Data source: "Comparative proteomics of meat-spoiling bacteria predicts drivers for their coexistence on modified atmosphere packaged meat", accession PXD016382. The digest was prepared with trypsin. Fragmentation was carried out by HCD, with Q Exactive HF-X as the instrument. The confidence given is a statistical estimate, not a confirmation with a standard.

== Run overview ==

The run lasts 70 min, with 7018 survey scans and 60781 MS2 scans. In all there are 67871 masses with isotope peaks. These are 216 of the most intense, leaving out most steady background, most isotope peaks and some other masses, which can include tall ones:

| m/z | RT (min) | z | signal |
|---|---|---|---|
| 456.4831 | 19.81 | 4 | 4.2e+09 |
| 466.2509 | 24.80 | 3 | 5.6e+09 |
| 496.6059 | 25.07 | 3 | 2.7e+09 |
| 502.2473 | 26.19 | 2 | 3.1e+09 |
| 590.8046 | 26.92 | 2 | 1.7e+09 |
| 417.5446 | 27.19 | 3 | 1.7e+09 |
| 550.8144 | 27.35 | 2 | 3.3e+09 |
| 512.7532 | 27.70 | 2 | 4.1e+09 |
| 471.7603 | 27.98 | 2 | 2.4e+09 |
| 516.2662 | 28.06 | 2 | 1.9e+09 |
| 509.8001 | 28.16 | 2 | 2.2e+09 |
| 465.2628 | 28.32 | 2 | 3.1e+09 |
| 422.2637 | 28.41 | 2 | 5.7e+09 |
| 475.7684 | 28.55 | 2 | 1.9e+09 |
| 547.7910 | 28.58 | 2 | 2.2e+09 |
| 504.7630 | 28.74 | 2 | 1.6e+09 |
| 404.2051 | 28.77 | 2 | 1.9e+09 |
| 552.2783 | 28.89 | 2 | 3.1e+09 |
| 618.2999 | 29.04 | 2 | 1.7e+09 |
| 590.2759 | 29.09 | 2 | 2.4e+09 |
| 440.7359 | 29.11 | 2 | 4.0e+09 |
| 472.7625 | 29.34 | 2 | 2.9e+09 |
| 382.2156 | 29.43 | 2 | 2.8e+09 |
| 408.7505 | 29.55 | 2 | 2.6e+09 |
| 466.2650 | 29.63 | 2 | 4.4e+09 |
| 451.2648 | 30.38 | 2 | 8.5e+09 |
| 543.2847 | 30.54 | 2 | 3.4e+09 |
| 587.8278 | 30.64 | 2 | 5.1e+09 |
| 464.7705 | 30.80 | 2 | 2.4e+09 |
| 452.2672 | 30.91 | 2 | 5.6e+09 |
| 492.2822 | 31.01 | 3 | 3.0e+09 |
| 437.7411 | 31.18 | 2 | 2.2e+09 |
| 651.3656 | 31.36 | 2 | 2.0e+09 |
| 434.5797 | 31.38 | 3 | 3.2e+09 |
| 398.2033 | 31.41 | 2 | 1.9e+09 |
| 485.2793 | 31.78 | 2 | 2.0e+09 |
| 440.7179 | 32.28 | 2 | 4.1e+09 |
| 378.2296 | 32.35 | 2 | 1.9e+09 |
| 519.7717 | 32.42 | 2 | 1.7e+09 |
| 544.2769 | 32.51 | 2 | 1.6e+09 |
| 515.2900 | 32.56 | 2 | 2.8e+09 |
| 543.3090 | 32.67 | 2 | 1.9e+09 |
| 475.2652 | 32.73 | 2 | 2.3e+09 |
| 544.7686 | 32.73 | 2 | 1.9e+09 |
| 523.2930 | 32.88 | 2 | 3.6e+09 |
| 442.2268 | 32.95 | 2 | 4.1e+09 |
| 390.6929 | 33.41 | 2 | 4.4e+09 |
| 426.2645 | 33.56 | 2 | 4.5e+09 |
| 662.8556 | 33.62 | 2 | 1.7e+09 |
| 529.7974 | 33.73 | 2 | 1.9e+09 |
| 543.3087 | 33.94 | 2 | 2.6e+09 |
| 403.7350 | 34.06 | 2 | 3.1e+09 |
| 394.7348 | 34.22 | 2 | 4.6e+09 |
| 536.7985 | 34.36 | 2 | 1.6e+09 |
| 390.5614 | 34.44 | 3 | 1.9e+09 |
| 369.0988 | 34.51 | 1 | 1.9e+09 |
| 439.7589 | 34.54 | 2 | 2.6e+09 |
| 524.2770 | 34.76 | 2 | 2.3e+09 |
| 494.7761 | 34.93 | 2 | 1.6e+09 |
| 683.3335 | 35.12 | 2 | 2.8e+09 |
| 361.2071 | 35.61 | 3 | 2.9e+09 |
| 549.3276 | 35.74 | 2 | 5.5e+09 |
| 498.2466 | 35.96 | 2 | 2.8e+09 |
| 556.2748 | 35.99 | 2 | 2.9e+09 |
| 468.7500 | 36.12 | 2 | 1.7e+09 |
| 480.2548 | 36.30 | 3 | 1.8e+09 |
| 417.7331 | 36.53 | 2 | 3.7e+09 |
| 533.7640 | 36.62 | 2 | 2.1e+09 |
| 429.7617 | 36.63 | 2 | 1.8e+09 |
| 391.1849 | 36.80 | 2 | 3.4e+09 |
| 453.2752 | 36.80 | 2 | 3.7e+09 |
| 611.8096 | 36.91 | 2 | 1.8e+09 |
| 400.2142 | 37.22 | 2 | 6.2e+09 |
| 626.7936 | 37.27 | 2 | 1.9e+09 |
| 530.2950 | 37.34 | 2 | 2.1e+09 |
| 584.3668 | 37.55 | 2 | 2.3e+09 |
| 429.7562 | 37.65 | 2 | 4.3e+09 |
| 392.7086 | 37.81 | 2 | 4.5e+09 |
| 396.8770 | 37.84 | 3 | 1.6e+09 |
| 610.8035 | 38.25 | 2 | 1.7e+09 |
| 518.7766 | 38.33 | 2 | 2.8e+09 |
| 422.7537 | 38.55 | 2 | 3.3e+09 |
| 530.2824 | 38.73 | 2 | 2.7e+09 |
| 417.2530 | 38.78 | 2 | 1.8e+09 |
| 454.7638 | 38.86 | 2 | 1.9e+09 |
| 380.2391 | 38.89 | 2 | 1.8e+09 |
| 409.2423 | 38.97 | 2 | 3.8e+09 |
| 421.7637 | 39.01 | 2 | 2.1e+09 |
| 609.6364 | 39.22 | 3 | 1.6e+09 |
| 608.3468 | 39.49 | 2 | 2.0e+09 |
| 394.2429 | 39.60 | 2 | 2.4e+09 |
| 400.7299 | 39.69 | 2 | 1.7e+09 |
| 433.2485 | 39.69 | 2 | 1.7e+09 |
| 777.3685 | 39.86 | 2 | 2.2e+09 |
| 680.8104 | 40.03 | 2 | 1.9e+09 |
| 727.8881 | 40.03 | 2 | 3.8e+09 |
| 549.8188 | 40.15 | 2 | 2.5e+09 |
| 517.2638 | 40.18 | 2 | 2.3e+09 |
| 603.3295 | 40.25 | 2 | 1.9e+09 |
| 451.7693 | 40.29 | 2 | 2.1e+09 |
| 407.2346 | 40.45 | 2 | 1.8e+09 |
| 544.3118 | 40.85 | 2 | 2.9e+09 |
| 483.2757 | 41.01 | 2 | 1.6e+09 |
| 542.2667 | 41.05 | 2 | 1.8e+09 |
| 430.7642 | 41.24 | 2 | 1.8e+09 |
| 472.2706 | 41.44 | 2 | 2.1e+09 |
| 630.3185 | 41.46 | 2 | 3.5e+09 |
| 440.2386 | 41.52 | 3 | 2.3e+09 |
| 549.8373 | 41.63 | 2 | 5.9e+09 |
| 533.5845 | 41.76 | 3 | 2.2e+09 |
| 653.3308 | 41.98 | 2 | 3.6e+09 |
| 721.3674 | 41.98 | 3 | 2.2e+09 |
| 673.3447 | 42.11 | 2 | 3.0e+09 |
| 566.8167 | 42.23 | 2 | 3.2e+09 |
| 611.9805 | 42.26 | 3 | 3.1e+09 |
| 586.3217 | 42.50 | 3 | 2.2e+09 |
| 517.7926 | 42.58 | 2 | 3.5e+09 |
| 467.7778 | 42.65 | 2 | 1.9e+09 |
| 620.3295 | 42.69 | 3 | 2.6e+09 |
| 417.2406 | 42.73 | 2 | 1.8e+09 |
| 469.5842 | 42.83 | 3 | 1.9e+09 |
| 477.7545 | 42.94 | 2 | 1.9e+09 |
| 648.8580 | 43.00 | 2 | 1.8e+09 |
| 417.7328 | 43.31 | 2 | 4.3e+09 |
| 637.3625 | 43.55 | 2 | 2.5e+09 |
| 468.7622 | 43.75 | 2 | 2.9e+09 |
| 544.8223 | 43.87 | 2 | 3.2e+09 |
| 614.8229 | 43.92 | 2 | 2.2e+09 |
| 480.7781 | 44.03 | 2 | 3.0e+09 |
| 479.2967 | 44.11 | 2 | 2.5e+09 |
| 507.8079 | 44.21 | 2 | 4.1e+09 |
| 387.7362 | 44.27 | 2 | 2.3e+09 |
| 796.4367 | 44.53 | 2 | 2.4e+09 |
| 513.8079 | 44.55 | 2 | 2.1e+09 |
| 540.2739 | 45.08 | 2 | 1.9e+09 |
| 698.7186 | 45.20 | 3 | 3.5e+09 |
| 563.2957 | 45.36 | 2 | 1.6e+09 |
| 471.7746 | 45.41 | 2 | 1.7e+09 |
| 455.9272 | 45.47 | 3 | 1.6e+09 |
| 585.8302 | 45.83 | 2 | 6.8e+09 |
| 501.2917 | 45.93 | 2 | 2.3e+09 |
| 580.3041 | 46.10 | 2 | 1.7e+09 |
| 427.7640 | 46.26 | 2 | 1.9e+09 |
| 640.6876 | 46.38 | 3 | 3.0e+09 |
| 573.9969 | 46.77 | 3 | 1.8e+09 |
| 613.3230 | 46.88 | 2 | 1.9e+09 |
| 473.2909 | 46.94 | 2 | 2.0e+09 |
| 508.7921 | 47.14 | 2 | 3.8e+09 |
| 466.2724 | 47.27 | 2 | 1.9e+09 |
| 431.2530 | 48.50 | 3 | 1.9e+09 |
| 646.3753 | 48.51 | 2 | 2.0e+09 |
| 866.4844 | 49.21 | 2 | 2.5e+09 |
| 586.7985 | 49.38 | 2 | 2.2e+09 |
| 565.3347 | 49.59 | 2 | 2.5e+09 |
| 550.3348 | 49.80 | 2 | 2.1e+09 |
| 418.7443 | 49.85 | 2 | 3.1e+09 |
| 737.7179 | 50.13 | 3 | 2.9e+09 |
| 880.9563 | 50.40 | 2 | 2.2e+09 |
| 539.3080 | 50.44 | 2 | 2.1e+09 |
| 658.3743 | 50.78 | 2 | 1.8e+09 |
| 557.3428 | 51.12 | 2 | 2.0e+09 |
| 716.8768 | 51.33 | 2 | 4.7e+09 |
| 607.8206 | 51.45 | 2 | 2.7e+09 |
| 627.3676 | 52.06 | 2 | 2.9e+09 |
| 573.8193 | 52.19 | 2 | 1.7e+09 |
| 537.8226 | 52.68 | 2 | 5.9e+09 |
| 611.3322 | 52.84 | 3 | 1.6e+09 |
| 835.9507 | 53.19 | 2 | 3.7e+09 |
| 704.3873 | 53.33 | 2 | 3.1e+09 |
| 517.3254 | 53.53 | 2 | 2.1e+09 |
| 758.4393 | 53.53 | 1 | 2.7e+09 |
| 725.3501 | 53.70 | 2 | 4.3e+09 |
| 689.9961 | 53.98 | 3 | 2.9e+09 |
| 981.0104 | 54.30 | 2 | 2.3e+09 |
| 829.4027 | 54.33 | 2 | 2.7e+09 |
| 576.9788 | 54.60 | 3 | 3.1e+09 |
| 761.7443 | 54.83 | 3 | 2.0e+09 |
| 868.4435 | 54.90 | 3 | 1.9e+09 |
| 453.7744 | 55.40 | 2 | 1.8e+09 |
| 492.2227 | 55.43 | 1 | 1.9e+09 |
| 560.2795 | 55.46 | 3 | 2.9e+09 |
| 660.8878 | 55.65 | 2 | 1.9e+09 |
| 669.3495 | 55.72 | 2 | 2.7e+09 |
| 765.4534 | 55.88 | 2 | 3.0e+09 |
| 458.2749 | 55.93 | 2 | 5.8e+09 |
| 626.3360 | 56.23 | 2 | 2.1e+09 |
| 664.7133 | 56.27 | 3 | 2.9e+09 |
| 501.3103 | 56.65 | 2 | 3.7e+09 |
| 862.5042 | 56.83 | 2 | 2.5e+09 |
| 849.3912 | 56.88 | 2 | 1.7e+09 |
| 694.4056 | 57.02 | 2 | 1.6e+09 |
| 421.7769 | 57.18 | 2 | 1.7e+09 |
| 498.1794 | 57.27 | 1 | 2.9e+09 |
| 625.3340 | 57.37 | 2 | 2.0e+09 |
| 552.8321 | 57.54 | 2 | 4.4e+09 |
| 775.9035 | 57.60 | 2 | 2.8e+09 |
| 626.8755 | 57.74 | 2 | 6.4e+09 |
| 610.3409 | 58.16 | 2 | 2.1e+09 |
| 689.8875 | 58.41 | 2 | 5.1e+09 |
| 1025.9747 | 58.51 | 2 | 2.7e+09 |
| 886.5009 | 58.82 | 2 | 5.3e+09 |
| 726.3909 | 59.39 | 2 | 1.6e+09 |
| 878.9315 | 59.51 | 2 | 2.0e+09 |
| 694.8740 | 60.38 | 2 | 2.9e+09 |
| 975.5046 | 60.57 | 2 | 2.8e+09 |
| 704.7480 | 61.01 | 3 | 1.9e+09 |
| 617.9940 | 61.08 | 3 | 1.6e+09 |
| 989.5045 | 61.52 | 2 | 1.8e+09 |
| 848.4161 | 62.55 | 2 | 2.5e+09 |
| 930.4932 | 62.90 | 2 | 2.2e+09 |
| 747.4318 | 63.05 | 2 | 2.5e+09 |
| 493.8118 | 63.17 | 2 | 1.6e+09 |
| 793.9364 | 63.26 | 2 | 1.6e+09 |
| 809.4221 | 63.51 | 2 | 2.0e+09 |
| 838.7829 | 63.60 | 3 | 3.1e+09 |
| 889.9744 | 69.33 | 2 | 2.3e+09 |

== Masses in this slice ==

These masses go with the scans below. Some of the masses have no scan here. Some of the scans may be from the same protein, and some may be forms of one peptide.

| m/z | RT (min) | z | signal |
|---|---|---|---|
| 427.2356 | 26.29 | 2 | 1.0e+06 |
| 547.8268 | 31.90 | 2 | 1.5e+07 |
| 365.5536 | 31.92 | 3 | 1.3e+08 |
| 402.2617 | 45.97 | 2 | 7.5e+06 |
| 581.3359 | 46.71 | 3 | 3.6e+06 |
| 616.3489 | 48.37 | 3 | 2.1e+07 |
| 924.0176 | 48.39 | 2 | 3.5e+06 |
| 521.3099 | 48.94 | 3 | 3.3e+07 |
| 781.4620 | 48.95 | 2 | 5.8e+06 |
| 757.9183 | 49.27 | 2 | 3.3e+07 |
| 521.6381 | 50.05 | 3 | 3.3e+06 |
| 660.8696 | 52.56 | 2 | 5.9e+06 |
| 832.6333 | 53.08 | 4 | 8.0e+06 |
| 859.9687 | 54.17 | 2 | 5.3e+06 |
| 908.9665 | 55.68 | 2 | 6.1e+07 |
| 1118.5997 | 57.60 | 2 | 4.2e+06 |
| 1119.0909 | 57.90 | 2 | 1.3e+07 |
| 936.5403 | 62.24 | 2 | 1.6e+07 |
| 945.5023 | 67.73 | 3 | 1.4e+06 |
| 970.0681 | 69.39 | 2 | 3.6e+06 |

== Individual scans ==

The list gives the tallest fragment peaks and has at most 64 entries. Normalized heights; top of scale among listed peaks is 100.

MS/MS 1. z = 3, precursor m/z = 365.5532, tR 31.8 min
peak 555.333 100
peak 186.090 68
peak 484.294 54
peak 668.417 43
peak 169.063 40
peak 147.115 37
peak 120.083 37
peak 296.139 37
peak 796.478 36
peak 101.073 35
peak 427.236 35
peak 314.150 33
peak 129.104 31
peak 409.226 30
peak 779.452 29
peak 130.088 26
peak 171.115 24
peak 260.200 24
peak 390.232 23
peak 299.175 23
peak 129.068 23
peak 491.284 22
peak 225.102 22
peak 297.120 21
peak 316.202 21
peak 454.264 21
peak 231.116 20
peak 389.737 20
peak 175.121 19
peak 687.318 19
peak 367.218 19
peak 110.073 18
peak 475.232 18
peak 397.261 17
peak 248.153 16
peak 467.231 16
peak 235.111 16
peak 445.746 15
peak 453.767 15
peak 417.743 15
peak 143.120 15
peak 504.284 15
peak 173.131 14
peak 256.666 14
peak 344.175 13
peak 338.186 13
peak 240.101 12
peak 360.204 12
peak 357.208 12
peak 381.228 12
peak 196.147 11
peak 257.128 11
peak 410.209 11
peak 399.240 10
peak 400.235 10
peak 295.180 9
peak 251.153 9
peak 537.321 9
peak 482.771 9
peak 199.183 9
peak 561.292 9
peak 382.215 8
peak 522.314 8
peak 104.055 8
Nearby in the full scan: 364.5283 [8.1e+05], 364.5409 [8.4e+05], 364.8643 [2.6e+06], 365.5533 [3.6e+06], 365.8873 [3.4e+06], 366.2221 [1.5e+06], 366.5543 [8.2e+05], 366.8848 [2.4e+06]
Ions assigned: y1 (147.115) | y2 (260.200) | y3 (397.261) | y4 (484.294) | y5 (555.333) | y6 (668.417) | y7 (796.478) | y9^2 (491.284) | b2 (171.115) | b3 (299.175) | b4 (427.236) | y1-H2O (129.104) | y1-NH3 (130.088) | y5-H2O (537.321) | y7-NH3 (779.452) | y7-H2O^2 (389.737) | y7-NH3^2 (390.232) | y8-H2O^2 (453.767) | y8-NH3^2 (454.264) | y9-NH3^2 (482.771) | b4-H2O (409.226) | b4-NH3 (410.209) | b5-H2O (522.314) | a2 (143.120) | a4 (399.240) | int GQ (186.090) | int SH (225.102) | int HI (251.153) | int QQ (257.128) | int ASH (296.139) | int GQQ (314.150) | int SHI (338.186) | immonium Q (101.073) | immonium H (110.073)
First choice: IGQQIASHIK - secure
Source protein: Phosphoglycerate dehydrogenase (KIJ07_06410, A0ABS7V3U0)

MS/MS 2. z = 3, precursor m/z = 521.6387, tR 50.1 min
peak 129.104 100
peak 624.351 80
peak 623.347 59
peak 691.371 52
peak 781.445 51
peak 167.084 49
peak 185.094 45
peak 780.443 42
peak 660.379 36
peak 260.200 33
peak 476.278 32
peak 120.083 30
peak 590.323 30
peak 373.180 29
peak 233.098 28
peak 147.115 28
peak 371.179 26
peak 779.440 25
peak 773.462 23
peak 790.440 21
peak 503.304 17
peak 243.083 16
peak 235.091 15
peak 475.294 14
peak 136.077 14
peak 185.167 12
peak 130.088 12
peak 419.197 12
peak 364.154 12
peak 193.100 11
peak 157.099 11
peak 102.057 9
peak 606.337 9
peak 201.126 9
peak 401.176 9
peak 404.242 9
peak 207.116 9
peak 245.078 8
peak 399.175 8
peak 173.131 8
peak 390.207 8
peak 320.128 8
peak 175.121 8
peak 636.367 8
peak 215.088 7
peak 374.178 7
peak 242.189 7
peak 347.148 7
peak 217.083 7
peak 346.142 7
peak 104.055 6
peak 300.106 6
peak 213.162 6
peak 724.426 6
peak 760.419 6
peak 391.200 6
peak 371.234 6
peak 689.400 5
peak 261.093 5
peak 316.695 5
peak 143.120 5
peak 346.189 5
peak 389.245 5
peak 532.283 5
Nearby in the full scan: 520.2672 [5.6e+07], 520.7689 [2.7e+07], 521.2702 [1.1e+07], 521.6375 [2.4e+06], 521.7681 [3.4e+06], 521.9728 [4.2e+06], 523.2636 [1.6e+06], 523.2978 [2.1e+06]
Ions assigned: y1 (147.115) | y2 (260.200) | y5 (475.294) | y6 (590.323) | y7 (691.371) | y7^2 (346.189) | y8 (790.440) | b2 (242.189) | b6 (660.379) | b7 (773.462) | y1-H2O (129.104) | y1-NH3 (130.088) | int DFG (320.128) | int KDF (391.200) | int DFGV (419.197) | immonium F (120.083)
First choice: LKDFGVIVTN[Deamidated]ASGLK - probable
Source protein: Phosphoglycerate dehydrogenase (KIJ07_06410, A0ABS7V3U0)

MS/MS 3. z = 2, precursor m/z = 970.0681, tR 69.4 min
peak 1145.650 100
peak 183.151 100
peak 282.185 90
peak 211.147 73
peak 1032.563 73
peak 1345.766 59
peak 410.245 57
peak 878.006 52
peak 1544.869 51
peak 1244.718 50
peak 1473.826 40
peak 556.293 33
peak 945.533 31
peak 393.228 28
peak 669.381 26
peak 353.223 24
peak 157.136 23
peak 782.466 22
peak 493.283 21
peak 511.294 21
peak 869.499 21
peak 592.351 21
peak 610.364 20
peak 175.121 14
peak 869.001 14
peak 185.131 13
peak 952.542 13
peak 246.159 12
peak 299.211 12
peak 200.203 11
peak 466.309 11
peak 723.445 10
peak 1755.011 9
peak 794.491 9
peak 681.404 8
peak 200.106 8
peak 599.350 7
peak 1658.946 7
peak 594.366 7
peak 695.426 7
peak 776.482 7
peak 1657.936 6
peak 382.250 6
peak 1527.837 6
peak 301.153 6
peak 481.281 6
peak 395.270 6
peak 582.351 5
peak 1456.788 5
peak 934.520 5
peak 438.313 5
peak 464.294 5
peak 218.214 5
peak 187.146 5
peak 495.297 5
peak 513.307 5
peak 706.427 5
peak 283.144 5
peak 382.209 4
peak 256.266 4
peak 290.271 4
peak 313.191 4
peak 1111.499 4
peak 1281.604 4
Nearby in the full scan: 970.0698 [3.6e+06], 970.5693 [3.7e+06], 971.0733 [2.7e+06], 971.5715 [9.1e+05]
Ions assigned: y1 (175.121) | y2 (246.159) | y3 (393.228) | y4 (556.293) | y5 (669.381) | y6 (782.466) | y7 (945.533) | y8 (1032.563) | y9 (1145.650) | y10 (1244.718) | y11 (1345.766) | y12 (1473.826) | y13 (1544.869) | y14 (1657.936) | y15 (1755.011) | y15^2 (878.006) | b2 (185.131) | b3 (282.185) | b4 (395.270) | b5 (466.309) | b6 (594.366) | b8 (794.491) | y12-NH3 (1456.788) | y13-NH3 (1527.837) | y15-H2O^2 (869.001) | y15-NH3^2 (869.499) | b8-H2O (776.482) | a2 (157.136) | a5 (438.313) | int IP-CO (183.151) | int AQ (200.106) | int IP (211.147) | int AQT-H2O (283.144) | int AQT (301.153) | int IAQ (313.191) | int PIAQ (410.245) | int PIAQT (511.294) | int PIAQTV (610.364) | y14+i (1658.946)
First choice: AIPIAQTVLSYILYFAR - secure
Source protein: Phosphoglycerate dehydrogenase (KIJ07_06410, A0ABS7V3U0)

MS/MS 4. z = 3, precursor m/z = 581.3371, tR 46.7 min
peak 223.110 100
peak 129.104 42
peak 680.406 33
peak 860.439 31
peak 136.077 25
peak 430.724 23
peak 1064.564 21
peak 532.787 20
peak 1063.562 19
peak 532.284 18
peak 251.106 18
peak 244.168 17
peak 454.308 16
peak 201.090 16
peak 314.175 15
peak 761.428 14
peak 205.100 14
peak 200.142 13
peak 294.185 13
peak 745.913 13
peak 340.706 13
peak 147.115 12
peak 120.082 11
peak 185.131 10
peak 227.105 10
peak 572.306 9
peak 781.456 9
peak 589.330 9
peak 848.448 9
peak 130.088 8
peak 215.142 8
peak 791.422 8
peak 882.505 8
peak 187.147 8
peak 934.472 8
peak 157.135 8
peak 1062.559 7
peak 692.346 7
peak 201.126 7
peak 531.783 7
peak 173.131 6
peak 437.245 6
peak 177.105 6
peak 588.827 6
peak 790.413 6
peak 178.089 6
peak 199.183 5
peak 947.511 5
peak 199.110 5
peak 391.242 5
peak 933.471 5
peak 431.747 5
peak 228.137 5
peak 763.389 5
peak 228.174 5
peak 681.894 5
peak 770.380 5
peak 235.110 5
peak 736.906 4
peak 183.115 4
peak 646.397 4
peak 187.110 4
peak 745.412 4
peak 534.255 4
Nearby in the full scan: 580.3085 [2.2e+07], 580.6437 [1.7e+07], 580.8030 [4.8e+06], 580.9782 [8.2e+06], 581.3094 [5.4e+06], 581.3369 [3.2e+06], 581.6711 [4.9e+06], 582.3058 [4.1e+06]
Ions assigned: y1 (147.115) | y2 (244.168) | y4 (454.308) | y6 (680.406) | y6^2 (340.706) | y7 (781.456) | y8 (882.505) | b2 (228.174) | b3 (391.242) | b6 (646.397) | b7 (761.428) | y1-H2O (129.104) | y1-NH3 (130.088) | int PEPL (437.245) | immonium Y (136.077)
First choice: VKYAALDVTTPEPLPK - secure
Source protein: Phosphoglycerate dehydrogenase (KIJ07_06410, A0ABS7V3U0)

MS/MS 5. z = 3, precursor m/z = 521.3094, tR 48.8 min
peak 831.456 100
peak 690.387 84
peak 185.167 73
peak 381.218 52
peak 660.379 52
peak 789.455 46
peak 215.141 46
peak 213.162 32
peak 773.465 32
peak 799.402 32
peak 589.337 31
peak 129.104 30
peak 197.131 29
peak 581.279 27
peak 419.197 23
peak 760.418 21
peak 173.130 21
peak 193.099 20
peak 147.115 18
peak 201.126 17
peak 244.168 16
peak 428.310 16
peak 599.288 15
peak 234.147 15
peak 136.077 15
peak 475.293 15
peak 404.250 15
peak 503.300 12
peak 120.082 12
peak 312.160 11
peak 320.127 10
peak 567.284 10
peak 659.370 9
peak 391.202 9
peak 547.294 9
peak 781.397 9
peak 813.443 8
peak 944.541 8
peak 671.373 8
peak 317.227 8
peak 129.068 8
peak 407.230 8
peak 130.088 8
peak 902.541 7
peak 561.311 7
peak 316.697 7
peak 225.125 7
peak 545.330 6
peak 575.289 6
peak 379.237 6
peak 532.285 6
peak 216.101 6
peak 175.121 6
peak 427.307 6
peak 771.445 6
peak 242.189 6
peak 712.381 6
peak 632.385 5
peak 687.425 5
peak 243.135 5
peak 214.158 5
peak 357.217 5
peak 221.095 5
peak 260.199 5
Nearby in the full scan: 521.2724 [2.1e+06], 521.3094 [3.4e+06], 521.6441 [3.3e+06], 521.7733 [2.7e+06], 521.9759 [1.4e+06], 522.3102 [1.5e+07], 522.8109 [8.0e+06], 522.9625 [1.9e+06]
Relative to scan 2, the neutral mass is about 0.99 Da lighter. Shared peaks include that scan's b2, b6, b7, y1, y2 and y5. Moved by the same mass: scan 2's y6 to 589.337, y7 to 690.387, y8 to 789.455.
Ions assigned: y1 (147.115) | y2 (260.199) | y4 (404.250) | y5 (475.293) | y6 (589.337) | y7 (690.387) | y8 (789.455) | y9 (902.541) | b2 (242.189) | b3 (357.217) | b5 (561.311) | b6 (660.379) | b7 (773.465) | y1-H2O (129.104) | y1-NH3 (130.088) | y8-H2O (771.445) | a6 (632.385) | int ASG (216.101) | int DFG (320.127) | int KDF (391.202) | int DFGV (419.197) | immonium F (120.082)
First choice: LKDFGVIVTNASGLK - secure
Source protein: Phosphoglycerate dehydrogenase (KIJ07_06410, A0ABS7V3U0)

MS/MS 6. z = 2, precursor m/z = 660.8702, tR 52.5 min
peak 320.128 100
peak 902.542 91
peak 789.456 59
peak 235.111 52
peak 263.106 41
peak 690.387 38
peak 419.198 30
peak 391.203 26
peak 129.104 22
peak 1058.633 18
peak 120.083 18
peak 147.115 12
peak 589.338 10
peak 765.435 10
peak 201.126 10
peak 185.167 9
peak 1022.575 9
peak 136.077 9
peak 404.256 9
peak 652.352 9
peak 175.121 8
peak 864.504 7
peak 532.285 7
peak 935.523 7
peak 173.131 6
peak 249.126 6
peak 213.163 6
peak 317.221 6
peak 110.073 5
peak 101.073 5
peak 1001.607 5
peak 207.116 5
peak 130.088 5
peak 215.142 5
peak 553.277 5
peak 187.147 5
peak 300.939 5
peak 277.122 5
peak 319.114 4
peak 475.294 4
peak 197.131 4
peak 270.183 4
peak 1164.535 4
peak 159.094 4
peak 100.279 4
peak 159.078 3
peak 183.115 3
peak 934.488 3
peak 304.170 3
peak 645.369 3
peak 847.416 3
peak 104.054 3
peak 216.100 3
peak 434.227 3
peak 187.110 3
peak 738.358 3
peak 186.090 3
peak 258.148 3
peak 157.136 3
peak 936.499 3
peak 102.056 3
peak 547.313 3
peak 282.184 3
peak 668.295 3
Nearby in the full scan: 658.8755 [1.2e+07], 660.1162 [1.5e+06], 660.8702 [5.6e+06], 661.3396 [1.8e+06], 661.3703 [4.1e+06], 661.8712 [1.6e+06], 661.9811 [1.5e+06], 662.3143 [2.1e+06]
Against scan 5, the neutral mass is about 241.18 Da lighter. The peaks in common include that scan's y1, y4, y5, y6, y7, y8 and y9. Shifted by that mass: scan 5's b5 to 320.128 (b3 here), b6 to 419.198 (b4 here), b7 to 532.285 (b5 here).
Ions assigned: y1 (147.115) | y3 (317.221) | y4 (404.256) | y5 (475.294) | y6 (589.338) | y7 (690.387) | y8 (789.456) | y9 (902.542) | y10 (1001.607) | y11 (1058.633) | b2 (263.106) | b3 (320.128) | b4 (419.198) | b5 (532.285) | y1-H2O (129.104) | y1-NH3 (130.088) | a2 (235.111) | a4 (391.203) | p-NH3^2 (652.352) | int AS (159.078) | int VT-CO (173.131) | int VT-H2O (183.115) | int VI-CO (185.167) | int NA (186.090) | int VT (201.126) | int VI (213.163) | int TN (216.100) | int SGL (258.148) | int GVI (270.183) | int FGV (304.170) | immonium F (120.083)
First choice: DFGVIVTNASGLK - secure
Source protein: Phosphoglycerate dehydrogenase (KIJ07_06410, A0ABS7V3U0)

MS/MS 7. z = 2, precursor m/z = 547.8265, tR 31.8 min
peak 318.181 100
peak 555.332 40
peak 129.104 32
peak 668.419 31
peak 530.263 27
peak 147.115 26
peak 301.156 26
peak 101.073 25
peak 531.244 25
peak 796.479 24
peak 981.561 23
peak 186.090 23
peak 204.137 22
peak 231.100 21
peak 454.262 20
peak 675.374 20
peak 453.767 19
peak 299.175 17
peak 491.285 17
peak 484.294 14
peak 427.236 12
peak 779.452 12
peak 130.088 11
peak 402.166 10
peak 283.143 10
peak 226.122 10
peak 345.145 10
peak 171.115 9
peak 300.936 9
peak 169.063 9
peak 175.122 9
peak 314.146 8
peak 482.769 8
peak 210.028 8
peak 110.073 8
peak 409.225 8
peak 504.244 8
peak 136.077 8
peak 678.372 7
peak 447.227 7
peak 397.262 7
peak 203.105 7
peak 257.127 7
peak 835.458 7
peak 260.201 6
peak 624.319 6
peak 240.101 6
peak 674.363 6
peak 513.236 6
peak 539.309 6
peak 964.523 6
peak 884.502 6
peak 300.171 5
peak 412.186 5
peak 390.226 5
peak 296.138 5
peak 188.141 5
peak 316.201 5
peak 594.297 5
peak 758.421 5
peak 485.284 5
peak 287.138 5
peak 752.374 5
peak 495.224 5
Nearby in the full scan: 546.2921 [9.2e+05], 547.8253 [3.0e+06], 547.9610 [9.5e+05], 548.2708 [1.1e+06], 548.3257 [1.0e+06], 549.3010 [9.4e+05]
The same neutral mass as scan 1, in a different charge state and at about the same time. Recurring here: that scan's y1, y2, y3, y4, y5, y6, y7 and y9^2.
Ions assigned: y1 (147.115) | y2 (260.201) | y3 (397.262) | y4 (484.294) | y5 (555.332) | y6 (668.419) | y7 (796.479) | y9 (981.561) | y9^2 (491.285) | b2 (171.115) | b3 (299.175) | b4 (427.236) | b8 (835.458) | y1-H2O (129.104) | y1-NH3 (130.088) | y7-NH3 (779.452) | y7-NH3^2 (390.226) | y8-H2O^2 (453.767) | y8-NH3^2 (454.262) | y9-NH3^2 (482.769) | b4-H2O (409.225) | p-NH3^2 (539.309) | int ASH (296.138) | immonium Q (101.073) | immonium H (110.073)
First choice: IGQQIASHIK - secure
Source protein: Phosphoglycerate dehydrogenase (KIJ07_06410, A0ABS7V3U0)

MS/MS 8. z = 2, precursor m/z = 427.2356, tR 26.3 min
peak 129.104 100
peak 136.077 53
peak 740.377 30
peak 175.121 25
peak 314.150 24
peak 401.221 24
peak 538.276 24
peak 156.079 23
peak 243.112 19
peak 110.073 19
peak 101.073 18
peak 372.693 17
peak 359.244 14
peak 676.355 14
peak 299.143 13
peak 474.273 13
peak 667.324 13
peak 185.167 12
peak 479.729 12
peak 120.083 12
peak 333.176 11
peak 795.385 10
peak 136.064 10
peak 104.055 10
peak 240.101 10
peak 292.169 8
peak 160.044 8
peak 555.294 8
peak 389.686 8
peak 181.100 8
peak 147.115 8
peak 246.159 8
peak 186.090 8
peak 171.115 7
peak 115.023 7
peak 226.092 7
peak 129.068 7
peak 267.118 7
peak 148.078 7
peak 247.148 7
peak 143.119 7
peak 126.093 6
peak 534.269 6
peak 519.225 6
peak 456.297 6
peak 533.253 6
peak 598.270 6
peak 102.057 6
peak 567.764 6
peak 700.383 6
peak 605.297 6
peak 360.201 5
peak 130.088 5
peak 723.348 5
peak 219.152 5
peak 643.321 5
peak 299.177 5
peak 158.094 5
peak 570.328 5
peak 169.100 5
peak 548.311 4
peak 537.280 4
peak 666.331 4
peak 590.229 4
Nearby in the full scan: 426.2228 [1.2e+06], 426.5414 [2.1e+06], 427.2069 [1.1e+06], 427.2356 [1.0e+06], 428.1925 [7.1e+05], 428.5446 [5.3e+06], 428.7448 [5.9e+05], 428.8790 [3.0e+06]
Relative to scan 1, the neutral mass is about 241.18 Da lighter. Shared peaks include that scan's b2 and b3. Shifted by that mass: scan 1's y3 to 156.079 (y1 here), y4 to 243.112 (y2 here), y5 to 314.150 (y3 here), y7 to 555.294 (y5 here).
Ions assigned: y1 (156.079) | y2 (243.112) | y3 (314.150) | y5 (555.294) | y7 (740.377) | b2 (171.115) | b3 (299.177) | y5-H2O (537.280) | y6-NH3 (666.331) | y6-H2O^2 (333.176) | y7-NH3 (723.348) | a2 (143.119) | immonium Q (101.073) | immonium H (110.073)
First choice: IGQQIASH - secure
Source protein: Phosphoglycerate dehydrogenase (KIJ07_06410, A0ABS7V3U0)

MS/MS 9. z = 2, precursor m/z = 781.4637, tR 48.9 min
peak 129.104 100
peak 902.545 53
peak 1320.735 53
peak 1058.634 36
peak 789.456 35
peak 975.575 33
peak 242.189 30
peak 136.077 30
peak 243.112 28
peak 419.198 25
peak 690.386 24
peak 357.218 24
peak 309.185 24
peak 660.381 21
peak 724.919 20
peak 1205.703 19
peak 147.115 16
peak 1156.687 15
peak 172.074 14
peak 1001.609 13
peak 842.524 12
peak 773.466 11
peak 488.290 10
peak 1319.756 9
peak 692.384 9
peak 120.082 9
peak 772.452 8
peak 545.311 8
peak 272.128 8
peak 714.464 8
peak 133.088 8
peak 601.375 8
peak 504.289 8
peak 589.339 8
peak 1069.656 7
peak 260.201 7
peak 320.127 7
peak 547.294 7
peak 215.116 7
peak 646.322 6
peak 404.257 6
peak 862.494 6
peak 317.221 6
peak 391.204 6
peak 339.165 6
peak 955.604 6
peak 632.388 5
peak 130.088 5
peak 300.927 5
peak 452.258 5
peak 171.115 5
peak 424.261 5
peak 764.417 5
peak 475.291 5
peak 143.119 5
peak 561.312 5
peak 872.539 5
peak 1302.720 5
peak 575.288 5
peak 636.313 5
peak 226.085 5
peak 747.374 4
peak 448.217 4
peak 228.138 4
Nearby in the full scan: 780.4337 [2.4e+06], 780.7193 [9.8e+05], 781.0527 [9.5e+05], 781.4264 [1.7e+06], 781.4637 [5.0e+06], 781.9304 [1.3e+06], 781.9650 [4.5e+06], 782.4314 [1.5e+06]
Same neutral mass as scan 5, in a different charge state and at about the same time. Recurring here: that scan's y1, y2, y4, y5, y6, y7, y8 and y9.
Ions assigned: y1 (147.115) | y2 (260.201) | y3 (317.221) | y4 (404.257) | y5 (475.291) | y6 (589.339) | y7 (690.386) | y8 (789.456) | y9 (902.545) | y10 (1001.609) | y11 (1058.634) | y12 (1205.703) | y13 (1320.735) | y14^2 (724.919) | b2 (242.189) | b3 (357.218) | b4 (504.289) | b5 (561.312) | b6 (660.381) | b7 (773.466) | b8 (872.539) | b13 (1302.720) | y1-H2O (129.104) | y1-NH3 (130.088) | a6 (632.388) | p-H2O^2 (772.452) | int GL-CO (143.119) | int GL (171.115) | int DFG (320.127) | int KDF (391.204) | int DFGV (419.198) | immonium F (120.082)
First choice: LKDFGVIVTNASGLK - secure
Source protein: Phosphoglycerate dehydrogenase (KIJ07_06410, A0ABS7V3U0)

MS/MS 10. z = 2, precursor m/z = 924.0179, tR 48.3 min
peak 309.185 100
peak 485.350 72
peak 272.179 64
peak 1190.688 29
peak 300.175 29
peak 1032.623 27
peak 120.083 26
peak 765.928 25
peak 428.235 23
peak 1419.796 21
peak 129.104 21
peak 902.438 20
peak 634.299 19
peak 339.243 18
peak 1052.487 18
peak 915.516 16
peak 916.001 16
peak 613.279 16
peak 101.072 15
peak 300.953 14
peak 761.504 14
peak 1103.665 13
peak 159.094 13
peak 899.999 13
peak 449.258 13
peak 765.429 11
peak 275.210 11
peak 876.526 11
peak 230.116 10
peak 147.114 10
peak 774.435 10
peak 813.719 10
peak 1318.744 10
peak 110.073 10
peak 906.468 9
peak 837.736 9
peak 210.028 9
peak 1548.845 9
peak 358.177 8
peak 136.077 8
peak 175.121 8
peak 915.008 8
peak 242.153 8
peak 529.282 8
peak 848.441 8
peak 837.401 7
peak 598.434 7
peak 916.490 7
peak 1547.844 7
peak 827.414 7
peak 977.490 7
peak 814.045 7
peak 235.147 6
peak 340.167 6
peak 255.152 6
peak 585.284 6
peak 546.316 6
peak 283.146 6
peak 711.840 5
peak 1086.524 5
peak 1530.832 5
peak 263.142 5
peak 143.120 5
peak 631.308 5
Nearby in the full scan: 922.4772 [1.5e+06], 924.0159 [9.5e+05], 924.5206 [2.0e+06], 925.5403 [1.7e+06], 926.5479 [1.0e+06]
Ions assigned: y1 (147.114) | y2 (275.210) | y4 (485.350) | y5 (598.434) | y6 (761.504) | y7 (876.526) | y9 (1032.623) | y10 (1103.665) | y11 (1190.688) | y12 (1318.744) | y13 (1419.796) | y14 (1547.844) | y14^2 (774.435) | b2 (300.175) | b3 (428.235) | b4 (529.282) | b10 (1086.524) | y1-H2O (129.104) | y14-NH3 (1530.832) | y14-H2O^2 (765.429) | y14-NH3^2 (765.928) | a2 (272.179) | p-H2O^2 (915.008) | p-NH3^2 (915.516) | int QT (230.116) | int IQ (242.153) | int PLK (339.243) | int QTQ-H2O (340.167) | int QTQ (358.177) | immonium Q (101.072) | immonium Y (136.077) | immonium W (159.094) | y14+i (1548.845)
First choice: WIQTQSAGVDYLPLKK - secure
Source protein: Phosphoglycerate dehydrogenase (KIJ07_06410, A0ABS7V3U0)

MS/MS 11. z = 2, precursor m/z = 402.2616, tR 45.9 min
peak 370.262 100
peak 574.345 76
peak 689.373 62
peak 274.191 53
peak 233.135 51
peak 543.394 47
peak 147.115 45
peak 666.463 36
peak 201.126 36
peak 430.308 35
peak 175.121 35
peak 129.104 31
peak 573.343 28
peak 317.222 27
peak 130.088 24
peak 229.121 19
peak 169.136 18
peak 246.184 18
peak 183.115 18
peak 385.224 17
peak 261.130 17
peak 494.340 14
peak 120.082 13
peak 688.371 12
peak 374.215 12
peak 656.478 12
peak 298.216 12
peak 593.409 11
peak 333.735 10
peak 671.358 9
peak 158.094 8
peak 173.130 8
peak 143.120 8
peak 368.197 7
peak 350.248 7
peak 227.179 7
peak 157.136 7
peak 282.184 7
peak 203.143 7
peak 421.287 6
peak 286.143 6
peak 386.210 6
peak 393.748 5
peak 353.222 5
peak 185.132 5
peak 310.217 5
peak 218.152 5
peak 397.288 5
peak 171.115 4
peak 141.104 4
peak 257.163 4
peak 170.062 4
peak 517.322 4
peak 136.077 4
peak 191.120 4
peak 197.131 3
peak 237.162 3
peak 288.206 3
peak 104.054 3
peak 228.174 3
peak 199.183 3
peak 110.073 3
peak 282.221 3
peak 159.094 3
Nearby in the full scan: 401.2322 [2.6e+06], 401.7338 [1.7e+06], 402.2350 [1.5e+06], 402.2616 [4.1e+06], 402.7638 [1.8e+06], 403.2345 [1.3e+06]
Ions assigned: y1 (147.115) | y2 (246.184) | y3 (317.222) | y4 (430.308) | y5 (543.394) | y6 (656.478) | b2 (261.130) | b3 (374.215) | y1-H2O (129.104) | y1-NH3 (130.088) | y2-H2O (228.174) | b2-CH4SO (197.131) | b3-CH4SO (310.217) | b5-CH4SO (494.340) | b6-CH4SO (593.409) | a2 (233.135) | p-CH4SO^2 (370.262) | p-NH3^2 (393.748) | int LLA (298.216) | int LLAV (397.288) | immonium M (104.054)
First choice: M[Oxidation]LLLAVK - secure
Source protein: Phosphoglycerate dehydrogenase (KIJ07_06410, A0ABS7V3U0)

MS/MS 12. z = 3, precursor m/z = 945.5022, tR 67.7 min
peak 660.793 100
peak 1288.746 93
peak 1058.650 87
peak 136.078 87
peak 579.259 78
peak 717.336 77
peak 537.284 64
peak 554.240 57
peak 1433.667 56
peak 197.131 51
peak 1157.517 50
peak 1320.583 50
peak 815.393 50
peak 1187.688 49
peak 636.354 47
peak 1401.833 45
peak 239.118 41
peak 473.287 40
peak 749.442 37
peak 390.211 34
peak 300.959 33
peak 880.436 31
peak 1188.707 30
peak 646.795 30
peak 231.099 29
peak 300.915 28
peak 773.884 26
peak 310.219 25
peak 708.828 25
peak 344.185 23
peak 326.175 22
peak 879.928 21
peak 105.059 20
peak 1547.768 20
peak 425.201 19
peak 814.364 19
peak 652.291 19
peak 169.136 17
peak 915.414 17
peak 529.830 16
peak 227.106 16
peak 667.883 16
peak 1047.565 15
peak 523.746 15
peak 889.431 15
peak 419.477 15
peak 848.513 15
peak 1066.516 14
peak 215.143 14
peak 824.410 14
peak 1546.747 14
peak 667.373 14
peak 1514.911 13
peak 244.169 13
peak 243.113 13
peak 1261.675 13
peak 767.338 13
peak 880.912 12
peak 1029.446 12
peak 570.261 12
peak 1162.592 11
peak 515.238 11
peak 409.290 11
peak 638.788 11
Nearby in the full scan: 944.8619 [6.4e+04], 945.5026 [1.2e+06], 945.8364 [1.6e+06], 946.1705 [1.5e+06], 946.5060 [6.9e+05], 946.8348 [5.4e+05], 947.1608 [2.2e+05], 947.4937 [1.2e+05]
Ions assigned: y4 (390.211) | y5 (537.284) | y6 (636.354) | y7 (749.442) | y8 (848.513) | y9^2 (473.287) | y10 (1058.650) | y10^2 (529.830) | y11 (1187.688) | y12 (1288.746) | y13 (1401.833) | y14 (1514.911) | b2 (239.118) | b3 (425.201) | b4 (554.240) | b6 (814.364) | b7 (915.414) | b8 (1029.446) | b8^2 (515.238) | b9 (1157.517) | b9^2 (579.259) | b10 (1320.583) | b10^2 (660.793) | b11 (1433.667) | b11^2 (717.336) | b12 (1546.747) | b12^2 (773.884) | b13^2 (824.410) | b9-H2O^2 (570.261) | b10-NH3^2 (652.291) | b11-NH3^2 (708.828) | b13-H2O^2 (815.393) | b14-H2O^2 (879.928) | int PV-CO (169.136) | int PV (197.131) | int IT (215.143) | int EP (227.106) | int TE (231.099) | int NQ (243.113) | int LPV (310.219) | int ITE-H2O (326.175) | int ITE (344.185) | immonium Y (136.078) | b14-H2O^2+i (880.436)
First choice: THWEPYTNQYLITELPVLVFGTGR - secure
Source protein: Phosphoglycerate dehydrogenase (KIJ07_06410, A0ABS7V3U0)

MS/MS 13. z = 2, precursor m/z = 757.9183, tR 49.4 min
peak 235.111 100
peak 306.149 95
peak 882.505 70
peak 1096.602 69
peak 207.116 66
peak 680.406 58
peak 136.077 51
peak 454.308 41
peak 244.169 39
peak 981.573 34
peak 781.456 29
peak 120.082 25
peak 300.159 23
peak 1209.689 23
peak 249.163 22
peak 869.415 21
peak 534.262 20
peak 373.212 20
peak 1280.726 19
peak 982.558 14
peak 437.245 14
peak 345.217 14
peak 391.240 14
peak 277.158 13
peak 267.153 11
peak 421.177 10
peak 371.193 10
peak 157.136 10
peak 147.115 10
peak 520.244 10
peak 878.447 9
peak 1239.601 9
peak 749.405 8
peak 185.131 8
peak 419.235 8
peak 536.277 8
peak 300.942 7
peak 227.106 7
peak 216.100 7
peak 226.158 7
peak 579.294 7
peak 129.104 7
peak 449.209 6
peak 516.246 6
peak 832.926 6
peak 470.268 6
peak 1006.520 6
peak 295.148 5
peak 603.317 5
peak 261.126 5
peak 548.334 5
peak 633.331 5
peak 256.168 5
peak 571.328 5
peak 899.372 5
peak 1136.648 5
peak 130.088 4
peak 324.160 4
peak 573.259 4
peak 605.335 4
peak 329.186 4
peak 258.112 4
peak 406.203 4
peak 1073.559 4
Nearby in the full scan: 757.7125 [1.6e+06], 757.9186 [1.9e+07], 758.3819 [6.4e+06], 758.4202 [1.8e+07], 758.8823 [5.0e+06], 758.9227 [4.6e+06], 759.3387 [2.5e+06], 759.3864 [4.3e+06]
Relative to scan 4, this peptide measures about 227.17 Da lighter. The peaks in common include that scan's y1, y2, y4, y6, y7 and y8. Moved by the same mass: that scan's b6 to 419.235 (b4 here), b7 to 534.262 (b5 here).
Ions assigned: y1 (147.115) | y2 (244.169) | y4 (454.308) | y6 (680.406) | y7 (781.456) | y8 (882.505) | y9 (981.573) | y10 (1096.602) | y11 (1209.689) | y12 (1280.726) | b2 (235.111) | b3 (306.149) | b4 (419.235) | b5 (534.262) | b6 (633.331) | y1-H2O (129.104) | y1-NH3 (130.088) | y2-H2O (226.158) | b5-H2O (516.246) | a2 (207.116) | a4 (391.240) | a6 (605.335) | p-NH3^2 (749.405) | int AL-CO (157.136) | int AL (185.131) | int PE (227.106) | int AAL (256.168) | int ALD (300.159) | int PEP (324.160) | int PEPL (437.245) | immonium Y (136.077)
First choice: YAALDVTTPEPLPK - secure
Source protein: Phosphoglycerate dehydrogenase (KIJ07_06410, A0ABS7V3U0)

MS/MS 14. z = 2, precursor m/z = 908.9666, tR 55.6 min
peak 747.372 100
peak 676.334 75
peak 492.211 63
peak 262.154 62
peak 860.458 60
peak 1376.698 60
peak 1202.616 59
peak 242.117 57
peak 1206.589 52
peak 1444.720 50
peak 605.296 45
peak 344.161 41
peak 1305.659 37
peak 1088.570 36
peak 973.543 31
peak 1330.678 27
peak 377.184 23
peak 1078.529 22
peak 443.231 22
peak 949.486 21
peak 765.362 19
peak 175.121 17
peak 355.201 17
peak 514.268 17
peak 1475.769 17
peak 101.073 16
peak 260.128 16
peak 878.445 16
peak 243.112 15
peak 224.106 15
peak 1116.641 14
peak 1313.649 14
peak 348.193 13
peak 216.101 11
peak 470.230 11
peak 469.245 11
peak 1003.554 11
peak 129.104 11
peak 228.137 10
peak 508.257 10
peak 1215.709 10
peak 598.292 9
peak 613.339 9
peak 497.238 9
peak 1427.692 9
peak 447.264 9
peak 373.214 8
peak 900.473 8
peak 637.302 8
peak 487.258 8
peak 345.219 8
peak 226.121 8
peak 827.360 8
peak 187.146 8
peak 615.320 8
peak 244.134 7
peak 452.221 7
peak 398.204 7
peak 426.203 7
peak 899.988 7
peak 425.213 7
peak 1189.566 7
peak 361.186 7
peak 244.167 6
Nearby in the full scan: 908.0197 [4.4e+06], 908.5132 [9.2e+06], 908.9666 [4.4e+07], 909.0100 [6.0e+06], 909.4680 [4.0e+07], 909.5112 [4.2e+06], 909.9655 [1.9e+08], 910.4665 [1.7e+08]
Ions assigned: y1 (175.121) | y2 (262.154) | y3 (377.184) | y4 (492.211) | y5 (605.296) | y6 (676.334) | y7 (747.372) | y8 (860.458) | y9 (973.543) | y10 (1088.570) | y11 (1202.616) | y12 (1330.678) | y13 (1444.720) | b3 (260.128) | b4 (373.214) | b5 (487.258) | b6 (615.320) | y12-NH3 (1313.649) | y13-NH3 (1427.692) | b3-H2O (242.117) | b4-H2O (355.201) | b5-H2O (469.245) | b5-NH3 (470.230) | b6-NH3 (598.292) | b8-NH3 (827.360) | a4 (345.219) | int LN (228.137) | int NQ (243.112) | immonium Q (101.073)
First choice: GTTLNQNDLLAAIDDSR - secure
Source protein: Phosphoglycerate dehydrogenase (KIJ07_06410, A0ABS7V3U0)
Looks chimeric with: TNQVAVQEAIQEFADR (2+, m/z 909.96): b2 (216.101) | b3 (344.161) | y3 (361.186) | b4 (443.231) | y4 (508.257) | b5 (514.268) | b6 (613.339) | y5 (637.302) | y6 (765.362) | y7 (878.445) | y8 (949.486) | y9 (1078.529) | y10 (1206.589) | y11 (1305.659) | y12 (1376.698) | y13 (1475.769)

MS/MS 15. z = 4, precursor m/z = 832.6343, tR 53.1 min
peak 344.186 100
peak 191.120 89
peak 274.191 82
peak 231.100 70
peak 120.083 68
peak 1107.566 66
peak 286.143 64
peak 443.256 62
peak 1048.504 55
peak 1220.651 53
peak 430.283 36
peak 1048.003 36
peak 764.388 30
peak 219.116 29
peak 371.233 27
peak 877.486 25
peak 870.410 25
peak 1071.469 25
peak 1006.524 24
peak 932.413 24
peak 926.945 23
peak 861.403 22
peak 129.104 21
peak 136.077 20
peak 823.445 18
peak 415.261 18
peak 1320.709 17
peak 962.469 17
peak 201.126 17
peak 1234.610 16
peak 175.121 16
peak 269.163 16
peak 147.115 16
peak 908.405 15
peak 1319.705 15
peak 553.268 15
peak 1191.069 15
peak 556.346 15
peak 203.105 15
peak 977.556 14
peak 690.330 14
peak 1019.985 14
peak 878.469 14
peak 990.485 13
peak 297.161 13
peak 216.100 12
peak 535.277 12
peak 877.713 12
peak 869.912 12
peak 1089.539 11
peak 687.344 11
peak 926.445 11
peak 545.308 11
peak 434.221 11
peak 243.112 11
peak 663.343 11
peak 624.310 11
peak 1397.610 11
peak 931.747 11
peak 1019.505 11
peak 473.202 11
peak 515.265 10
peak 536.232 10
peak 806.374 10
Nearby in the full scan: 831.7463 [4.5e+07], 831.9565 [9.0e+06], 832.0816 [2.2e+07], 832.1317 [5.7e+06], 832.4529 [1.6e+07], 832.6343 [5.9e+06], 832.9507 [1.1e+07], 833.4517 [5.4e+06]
Ions assigned: y1 (147.115) | y4 (553.268) | y5 (690.330) | y7 (908.405) | y8 (1071.469) | y24^3 (931.747) | b2 (219.116) | y1-H2O (129.104) | b6-H2O (515.265) | a2 (191.120) | int GGT (216.100) | immonium F (120.083) | immonium Y (136.077)
First choice: AFGGTVYGVNTTGHMVDGFDEVYSMHDYQK as its M+2 isotope - uncertain / AFGGTVYGVN[Deamidated]TTGHMVDGFDEVYSMHDYQK as its M+1 isotope - outside chance
A deamidated peptide is hard to tell from a heavier isotope of the unmodified one.
Source protein: Phosphoglycerate dehydrogenase (KIJ07_06410, A0ABS7V3U0), if the peptide is right

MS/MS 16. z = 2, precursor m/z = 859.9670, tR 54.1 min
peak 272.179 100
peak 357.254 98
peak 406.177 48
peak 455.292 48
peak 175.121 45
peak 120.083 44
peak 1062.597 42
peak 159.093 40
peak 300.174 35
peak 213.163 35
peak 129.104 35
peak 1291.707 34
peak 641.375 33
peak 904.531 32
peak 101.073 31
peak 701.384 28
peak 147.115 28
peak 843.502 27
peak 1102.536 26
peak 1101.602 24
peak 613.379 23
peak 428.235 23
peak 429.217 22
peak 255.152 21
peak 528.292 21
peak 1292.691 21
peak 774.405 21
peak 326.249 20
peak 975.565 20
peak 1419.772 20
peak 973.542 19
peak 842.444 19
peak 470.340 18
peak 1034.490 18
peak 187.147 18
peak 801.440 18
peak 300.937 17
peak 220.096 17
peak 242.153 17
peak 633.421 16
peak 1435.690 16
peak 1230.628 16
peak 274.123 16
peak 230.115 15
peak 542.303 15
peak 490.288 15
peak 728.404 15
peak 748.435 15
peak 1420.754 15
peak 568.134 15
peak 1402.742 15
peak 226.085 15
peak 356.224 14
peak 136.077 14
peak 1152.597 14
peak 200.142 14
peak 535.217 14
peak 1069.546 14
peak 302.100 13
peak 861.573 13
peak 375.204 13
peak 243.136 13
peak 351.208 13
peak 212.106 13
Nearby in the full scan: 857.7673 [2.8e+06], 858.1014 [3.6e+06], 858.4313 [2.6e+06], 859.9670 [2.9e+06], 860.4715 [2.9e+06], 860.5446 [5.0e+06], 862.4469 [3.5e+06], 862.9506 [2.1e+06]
Relative to scan 10, this peptide measures about 128.10 Da lighter. Shared peaks include that scan's b2, b3 and y1. Moved by the same mass: that scan's y4 to 357.254 (y3 here), y5 to 470.340 (y4 here), y7 to 748.435 (y6 here), y9 to 904.531 (y8 here), y10 to 975.565 (y9 here).
Ions assigned: y1 (147.115) | y3 (357.254) | y4 (470.340) | y6 (748.435) | y8 (904.531) | y9 (975.565) | y10 (1062.597) | y12 (1291.707) | y13 (1419.772) | b2 (300.174) | b3 (428.235) | y1-H2O (129.104) | y13-NH3 (1402.742) | y13-H2O^2 (701.384) | a2 (272.179) | immonium Q (101.073) | immonium Y (136.077) | immonium W (159.093)
First choice: WIQTQSAGVDYLPLK - secure
Source protein: Phosphoglycerate dehydrogenase (KIJ07_06410, A0ABS7V3U0)

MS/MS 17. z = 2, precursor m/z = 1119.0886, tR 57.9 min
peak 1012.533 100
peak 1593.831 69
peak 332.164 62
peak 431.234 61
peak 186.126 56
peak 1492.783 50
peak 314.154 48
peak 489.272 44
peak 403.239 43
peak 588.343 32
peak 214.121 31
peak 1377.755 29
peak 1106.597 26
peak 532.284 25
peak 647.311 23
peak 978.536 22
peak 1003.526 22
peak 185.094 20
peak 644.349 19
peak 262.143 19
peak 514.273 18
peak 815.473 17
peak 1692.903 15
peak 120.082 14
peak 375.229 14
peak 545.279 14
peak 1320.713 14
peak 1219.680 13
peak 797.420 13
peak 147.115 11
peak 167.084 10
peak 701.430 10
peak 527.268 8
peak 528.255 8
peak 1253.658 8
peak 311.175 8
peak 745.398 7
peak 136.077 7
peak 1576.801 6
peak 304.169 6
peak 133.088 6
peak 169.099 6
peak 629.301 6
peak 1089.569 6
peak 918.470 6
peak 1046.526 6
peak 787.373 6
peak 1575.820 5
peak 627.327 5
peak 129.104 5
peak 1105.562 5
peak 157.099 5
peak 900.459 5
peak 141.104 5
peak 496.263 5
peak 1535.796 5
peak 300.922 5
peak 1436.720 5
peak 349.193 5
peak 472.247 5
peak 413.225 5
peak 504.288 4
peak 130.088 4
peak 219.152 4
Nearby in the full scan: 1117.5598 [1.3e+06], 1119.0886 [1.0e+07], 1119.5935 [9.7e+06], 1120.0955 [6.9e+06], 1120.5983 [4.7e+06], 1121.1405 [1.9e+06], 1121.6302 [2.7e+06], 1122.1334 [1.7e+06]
Ions assigned: y1 (147.115) | y2 (262.143) | y3 (375.229) | y4 (489.272) | y5 (588.343) | y6 (701.430) | y7 (815.473) | y8 (978.536) | y9 (1106.597) | y10 (1219.680) | y12 (1377.755) | y13 (1492.783) | y14 (1593.831) | y14^2 (797.420) | y15 (1692.903) | y18^2 (1012.533) | b2 (214.121) | b3 (311.175) | b5 (545.279) | b6 (644.349) | b7 (745.398) | y1-H2O (129.104) | y1-NH3 (130.088) | y4-NH3 (472.247) | y9-NH3 (1089.569) | y14-H2O (1575.820) | y14-NH3 (1576.801) | y18-H2O^2 (1003.526) | b5-H2O (527.268) | b5-NH3 (528.255) | b6-NH3 (627.327) | a2 (186.126) | int PS-CO (157.099) | int PS-H2O (167.084) | int PS (185.094) | int PSF-H2O (314.154) | int PSF (332.164) | int VPSF (431.234) | int PSFVT (532.284) | int PSFVTN[Deamidated] (647.311) | immonium F (120.082) | immonium Y (136.077)
First choice: NVPSFVTN[Deamidated]GTIQYNIVNLDK - secure
Source protein: Phosphoglycerate dehydrogenase (KIJ07_06410, A0ABS7V3U0)

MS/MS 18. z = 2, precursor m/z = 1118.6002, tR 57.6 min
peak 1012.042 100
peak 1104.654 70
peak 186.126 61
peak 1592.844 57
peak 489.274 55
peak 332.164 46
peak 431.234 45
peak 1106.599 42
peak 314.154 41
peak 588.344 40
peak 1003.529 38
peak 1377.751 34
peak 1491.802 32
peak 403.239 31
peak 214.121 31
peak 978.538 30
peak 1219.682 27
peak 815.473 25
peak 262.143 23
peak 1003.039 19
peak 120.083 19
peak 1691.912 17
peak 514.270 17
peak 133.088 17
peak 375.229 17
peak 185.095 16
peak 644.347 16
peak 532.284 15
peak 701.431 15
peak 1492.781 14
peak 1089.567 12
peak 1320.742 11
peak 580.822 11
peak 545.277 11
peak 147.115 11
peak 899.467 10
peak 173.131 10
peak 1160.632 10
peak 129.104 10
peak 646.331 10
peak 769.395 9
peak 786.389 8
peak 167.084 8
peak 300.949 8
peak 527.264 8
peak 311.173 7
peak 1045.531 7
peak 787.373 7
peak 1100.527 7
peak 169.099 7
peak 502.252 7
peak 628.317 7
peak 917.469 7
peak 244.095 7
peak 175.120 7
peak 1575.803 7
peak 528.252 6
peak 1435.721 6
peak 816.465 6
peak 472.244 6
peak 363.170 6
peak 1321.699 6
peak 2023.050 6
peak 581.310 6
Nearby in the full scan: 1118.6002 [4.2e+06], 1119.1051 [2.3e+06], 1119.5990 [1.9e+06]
Relative to scan 17, this peptide measures about 0.98 Da lighter. Recurring here: that scan's y4, y5, y6, y7, y8, y9, y10 and y12. Moved by the same mass, divided by the ion's charge: that scan's y13 to 1491.802, y14 to 1592.844, y15 to 1691.912, y18^2 to 1012.042.
Ions assigned: y1 (147.115) | y2 (262.143) | y3 (375.229) | y4 (489.274) | y5 (588.344) | y6 (701.431) | y7 (815.473) | y8 (978.538) | y9 (1106.599) | y10 (1219.682) | y11 (1320.742) | y12 (1377.751) | y13 (1491.802) | y14 (1592.844) | y15 (1691.912) | y18^2 (1012.042) | b2 (214.121) | b3 (311.173) | b5 (545.277) | b6 (644.347) | y1-H2O (129.104) | y4-NH3 (472.244) | y9-NH3 (1089.567) | y18-H2O^2 (1003.039) | y18-NH3^2 (1003.529) | b5-H2O (527.264) | b5-NH3 (528.252) | a2 (186.126) | int PS-H2O (167.084) | int PS (185.095) | int PSF-H2O (314.154) | int PSF (332.164) | int VPSF (431.234) | int PSFVT (532.284) | int PSFVTN (646.331) | immonium F (120.083)
First choice: NVPSFVTNGTIQYNIVNLDK - secure
Source protein: Phosphoglycerate dehydrogenase (KIJ07_06410, A0ABS7V3U0)

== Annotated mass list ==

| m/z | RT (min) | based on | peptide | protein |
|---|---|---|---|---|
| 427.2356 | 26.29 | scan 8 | IGQQIASH | Phosphoglycerate dehydrogenase (A0ABS7V3U0) |
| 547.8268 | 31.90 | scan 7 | IGQQIASHIK | Phosphoglycerate dehydrogenase (A0ABS7V3U0) |
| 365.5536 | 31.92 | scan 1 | IGQQIASHIK | Phosphoglycerate dehydrogenase (A0ABS7V3U0) |
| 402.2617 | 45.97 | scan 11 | M[Oxidation]LLLAVK | Phosphoglycerate dehydrogenase (A0ABS7V3U0) |
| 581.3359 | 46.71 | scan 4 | VKYAALDVTTPEPLPK | Phosphoglycerate dehydrogenase (A0ABS7V3U0) |
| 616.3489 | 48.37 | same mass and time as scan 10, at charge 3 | WIQTQSAGVDYLPLKK | Phosphoglycerate dehydrogenase (A0ABS7V3U0) |
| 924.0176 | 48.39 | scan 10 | WIQTQSAGVDYLPLKK | Phosphoglycerate dehydrogenase (A0ABS7V3U0) |
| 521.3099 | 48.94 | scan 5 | LKDFGVIVTNASGLK | Phosphoglycerate dehydrogenase (A0ABS7V3U0) |
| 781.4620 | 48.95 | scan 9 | LKDFGVIVTNASGLK | Phosphoglycerate dehydrogenase (A0ABS7V3U0) |
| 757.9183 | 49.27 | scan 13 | YAALDVTTPEPLPK | Phosphoglycerate dehydrogenase (A0ABS7V3U0) |
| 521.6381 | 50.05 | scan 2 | LKDFGVIVTN[Deamidated]ASGLK | Phosphoglycerate dehydrogenase (A0ABS7V3U0) |
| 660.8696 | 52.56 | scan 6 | DFGVIVTNASGLK | Phosphoglycerate dehydrogenase (A0ABS7V3U0) |
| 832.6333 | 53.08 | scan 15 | AFGGTVYGVNTTGHMVDGFDEVYSMHDYQK as its M+2 isotope (uncertain) | Phosphoglycerate dehydrogenase (A0ABS7V3U0), if the peptide is right |
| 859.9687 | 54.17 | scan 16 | WIQTQSAGVDYLPLK | Phosphoglycerate dehydrogenase (A0ABS7V3U0) |
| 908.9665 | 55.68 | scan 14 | GTTLNQNDLLAAIDDSR | Phosphoglycerate dehydrogenase (A0ABS7V3U0) |
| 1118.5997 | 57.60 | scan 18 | NVPSFVTNGTIQYNIVNLDK | Phosphoglycerate dehydrogenase (A0ABS7V3U0) |
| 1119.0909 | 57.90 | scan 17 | NVPSFVTN[Deamidated]GTIQYNIVNLDK | Phosphoglycerate dehydrogenase (A0ABS7V3U0) |
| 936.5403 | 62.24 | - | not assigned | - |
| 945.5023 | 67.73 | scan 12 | THWEPYTNQYLITELPVLVFGTGR | Phosphoglycerate dehydrogenase (A0ABS7V3U0) |
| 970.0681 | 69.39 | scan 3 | AIPIAQTVLSYILYFAR | Phosphoglycerate dehydrogenase (A0ABS7V3U0) |

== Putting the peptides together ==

- Scans 1, 2, 3, 4, 5, 6, 7, 8, 9, 10, 11, 12, 13, 14, 16, 17 and 18: 13 peptides of Phosphoglycerate dehydrogenase (KIJ07_06410, A0ABS7V3U0). These scans cover residues 1-7, 62-109, 118-151, 223-255 and 292-311 of its 313 residues. Scan 15 may belong here too.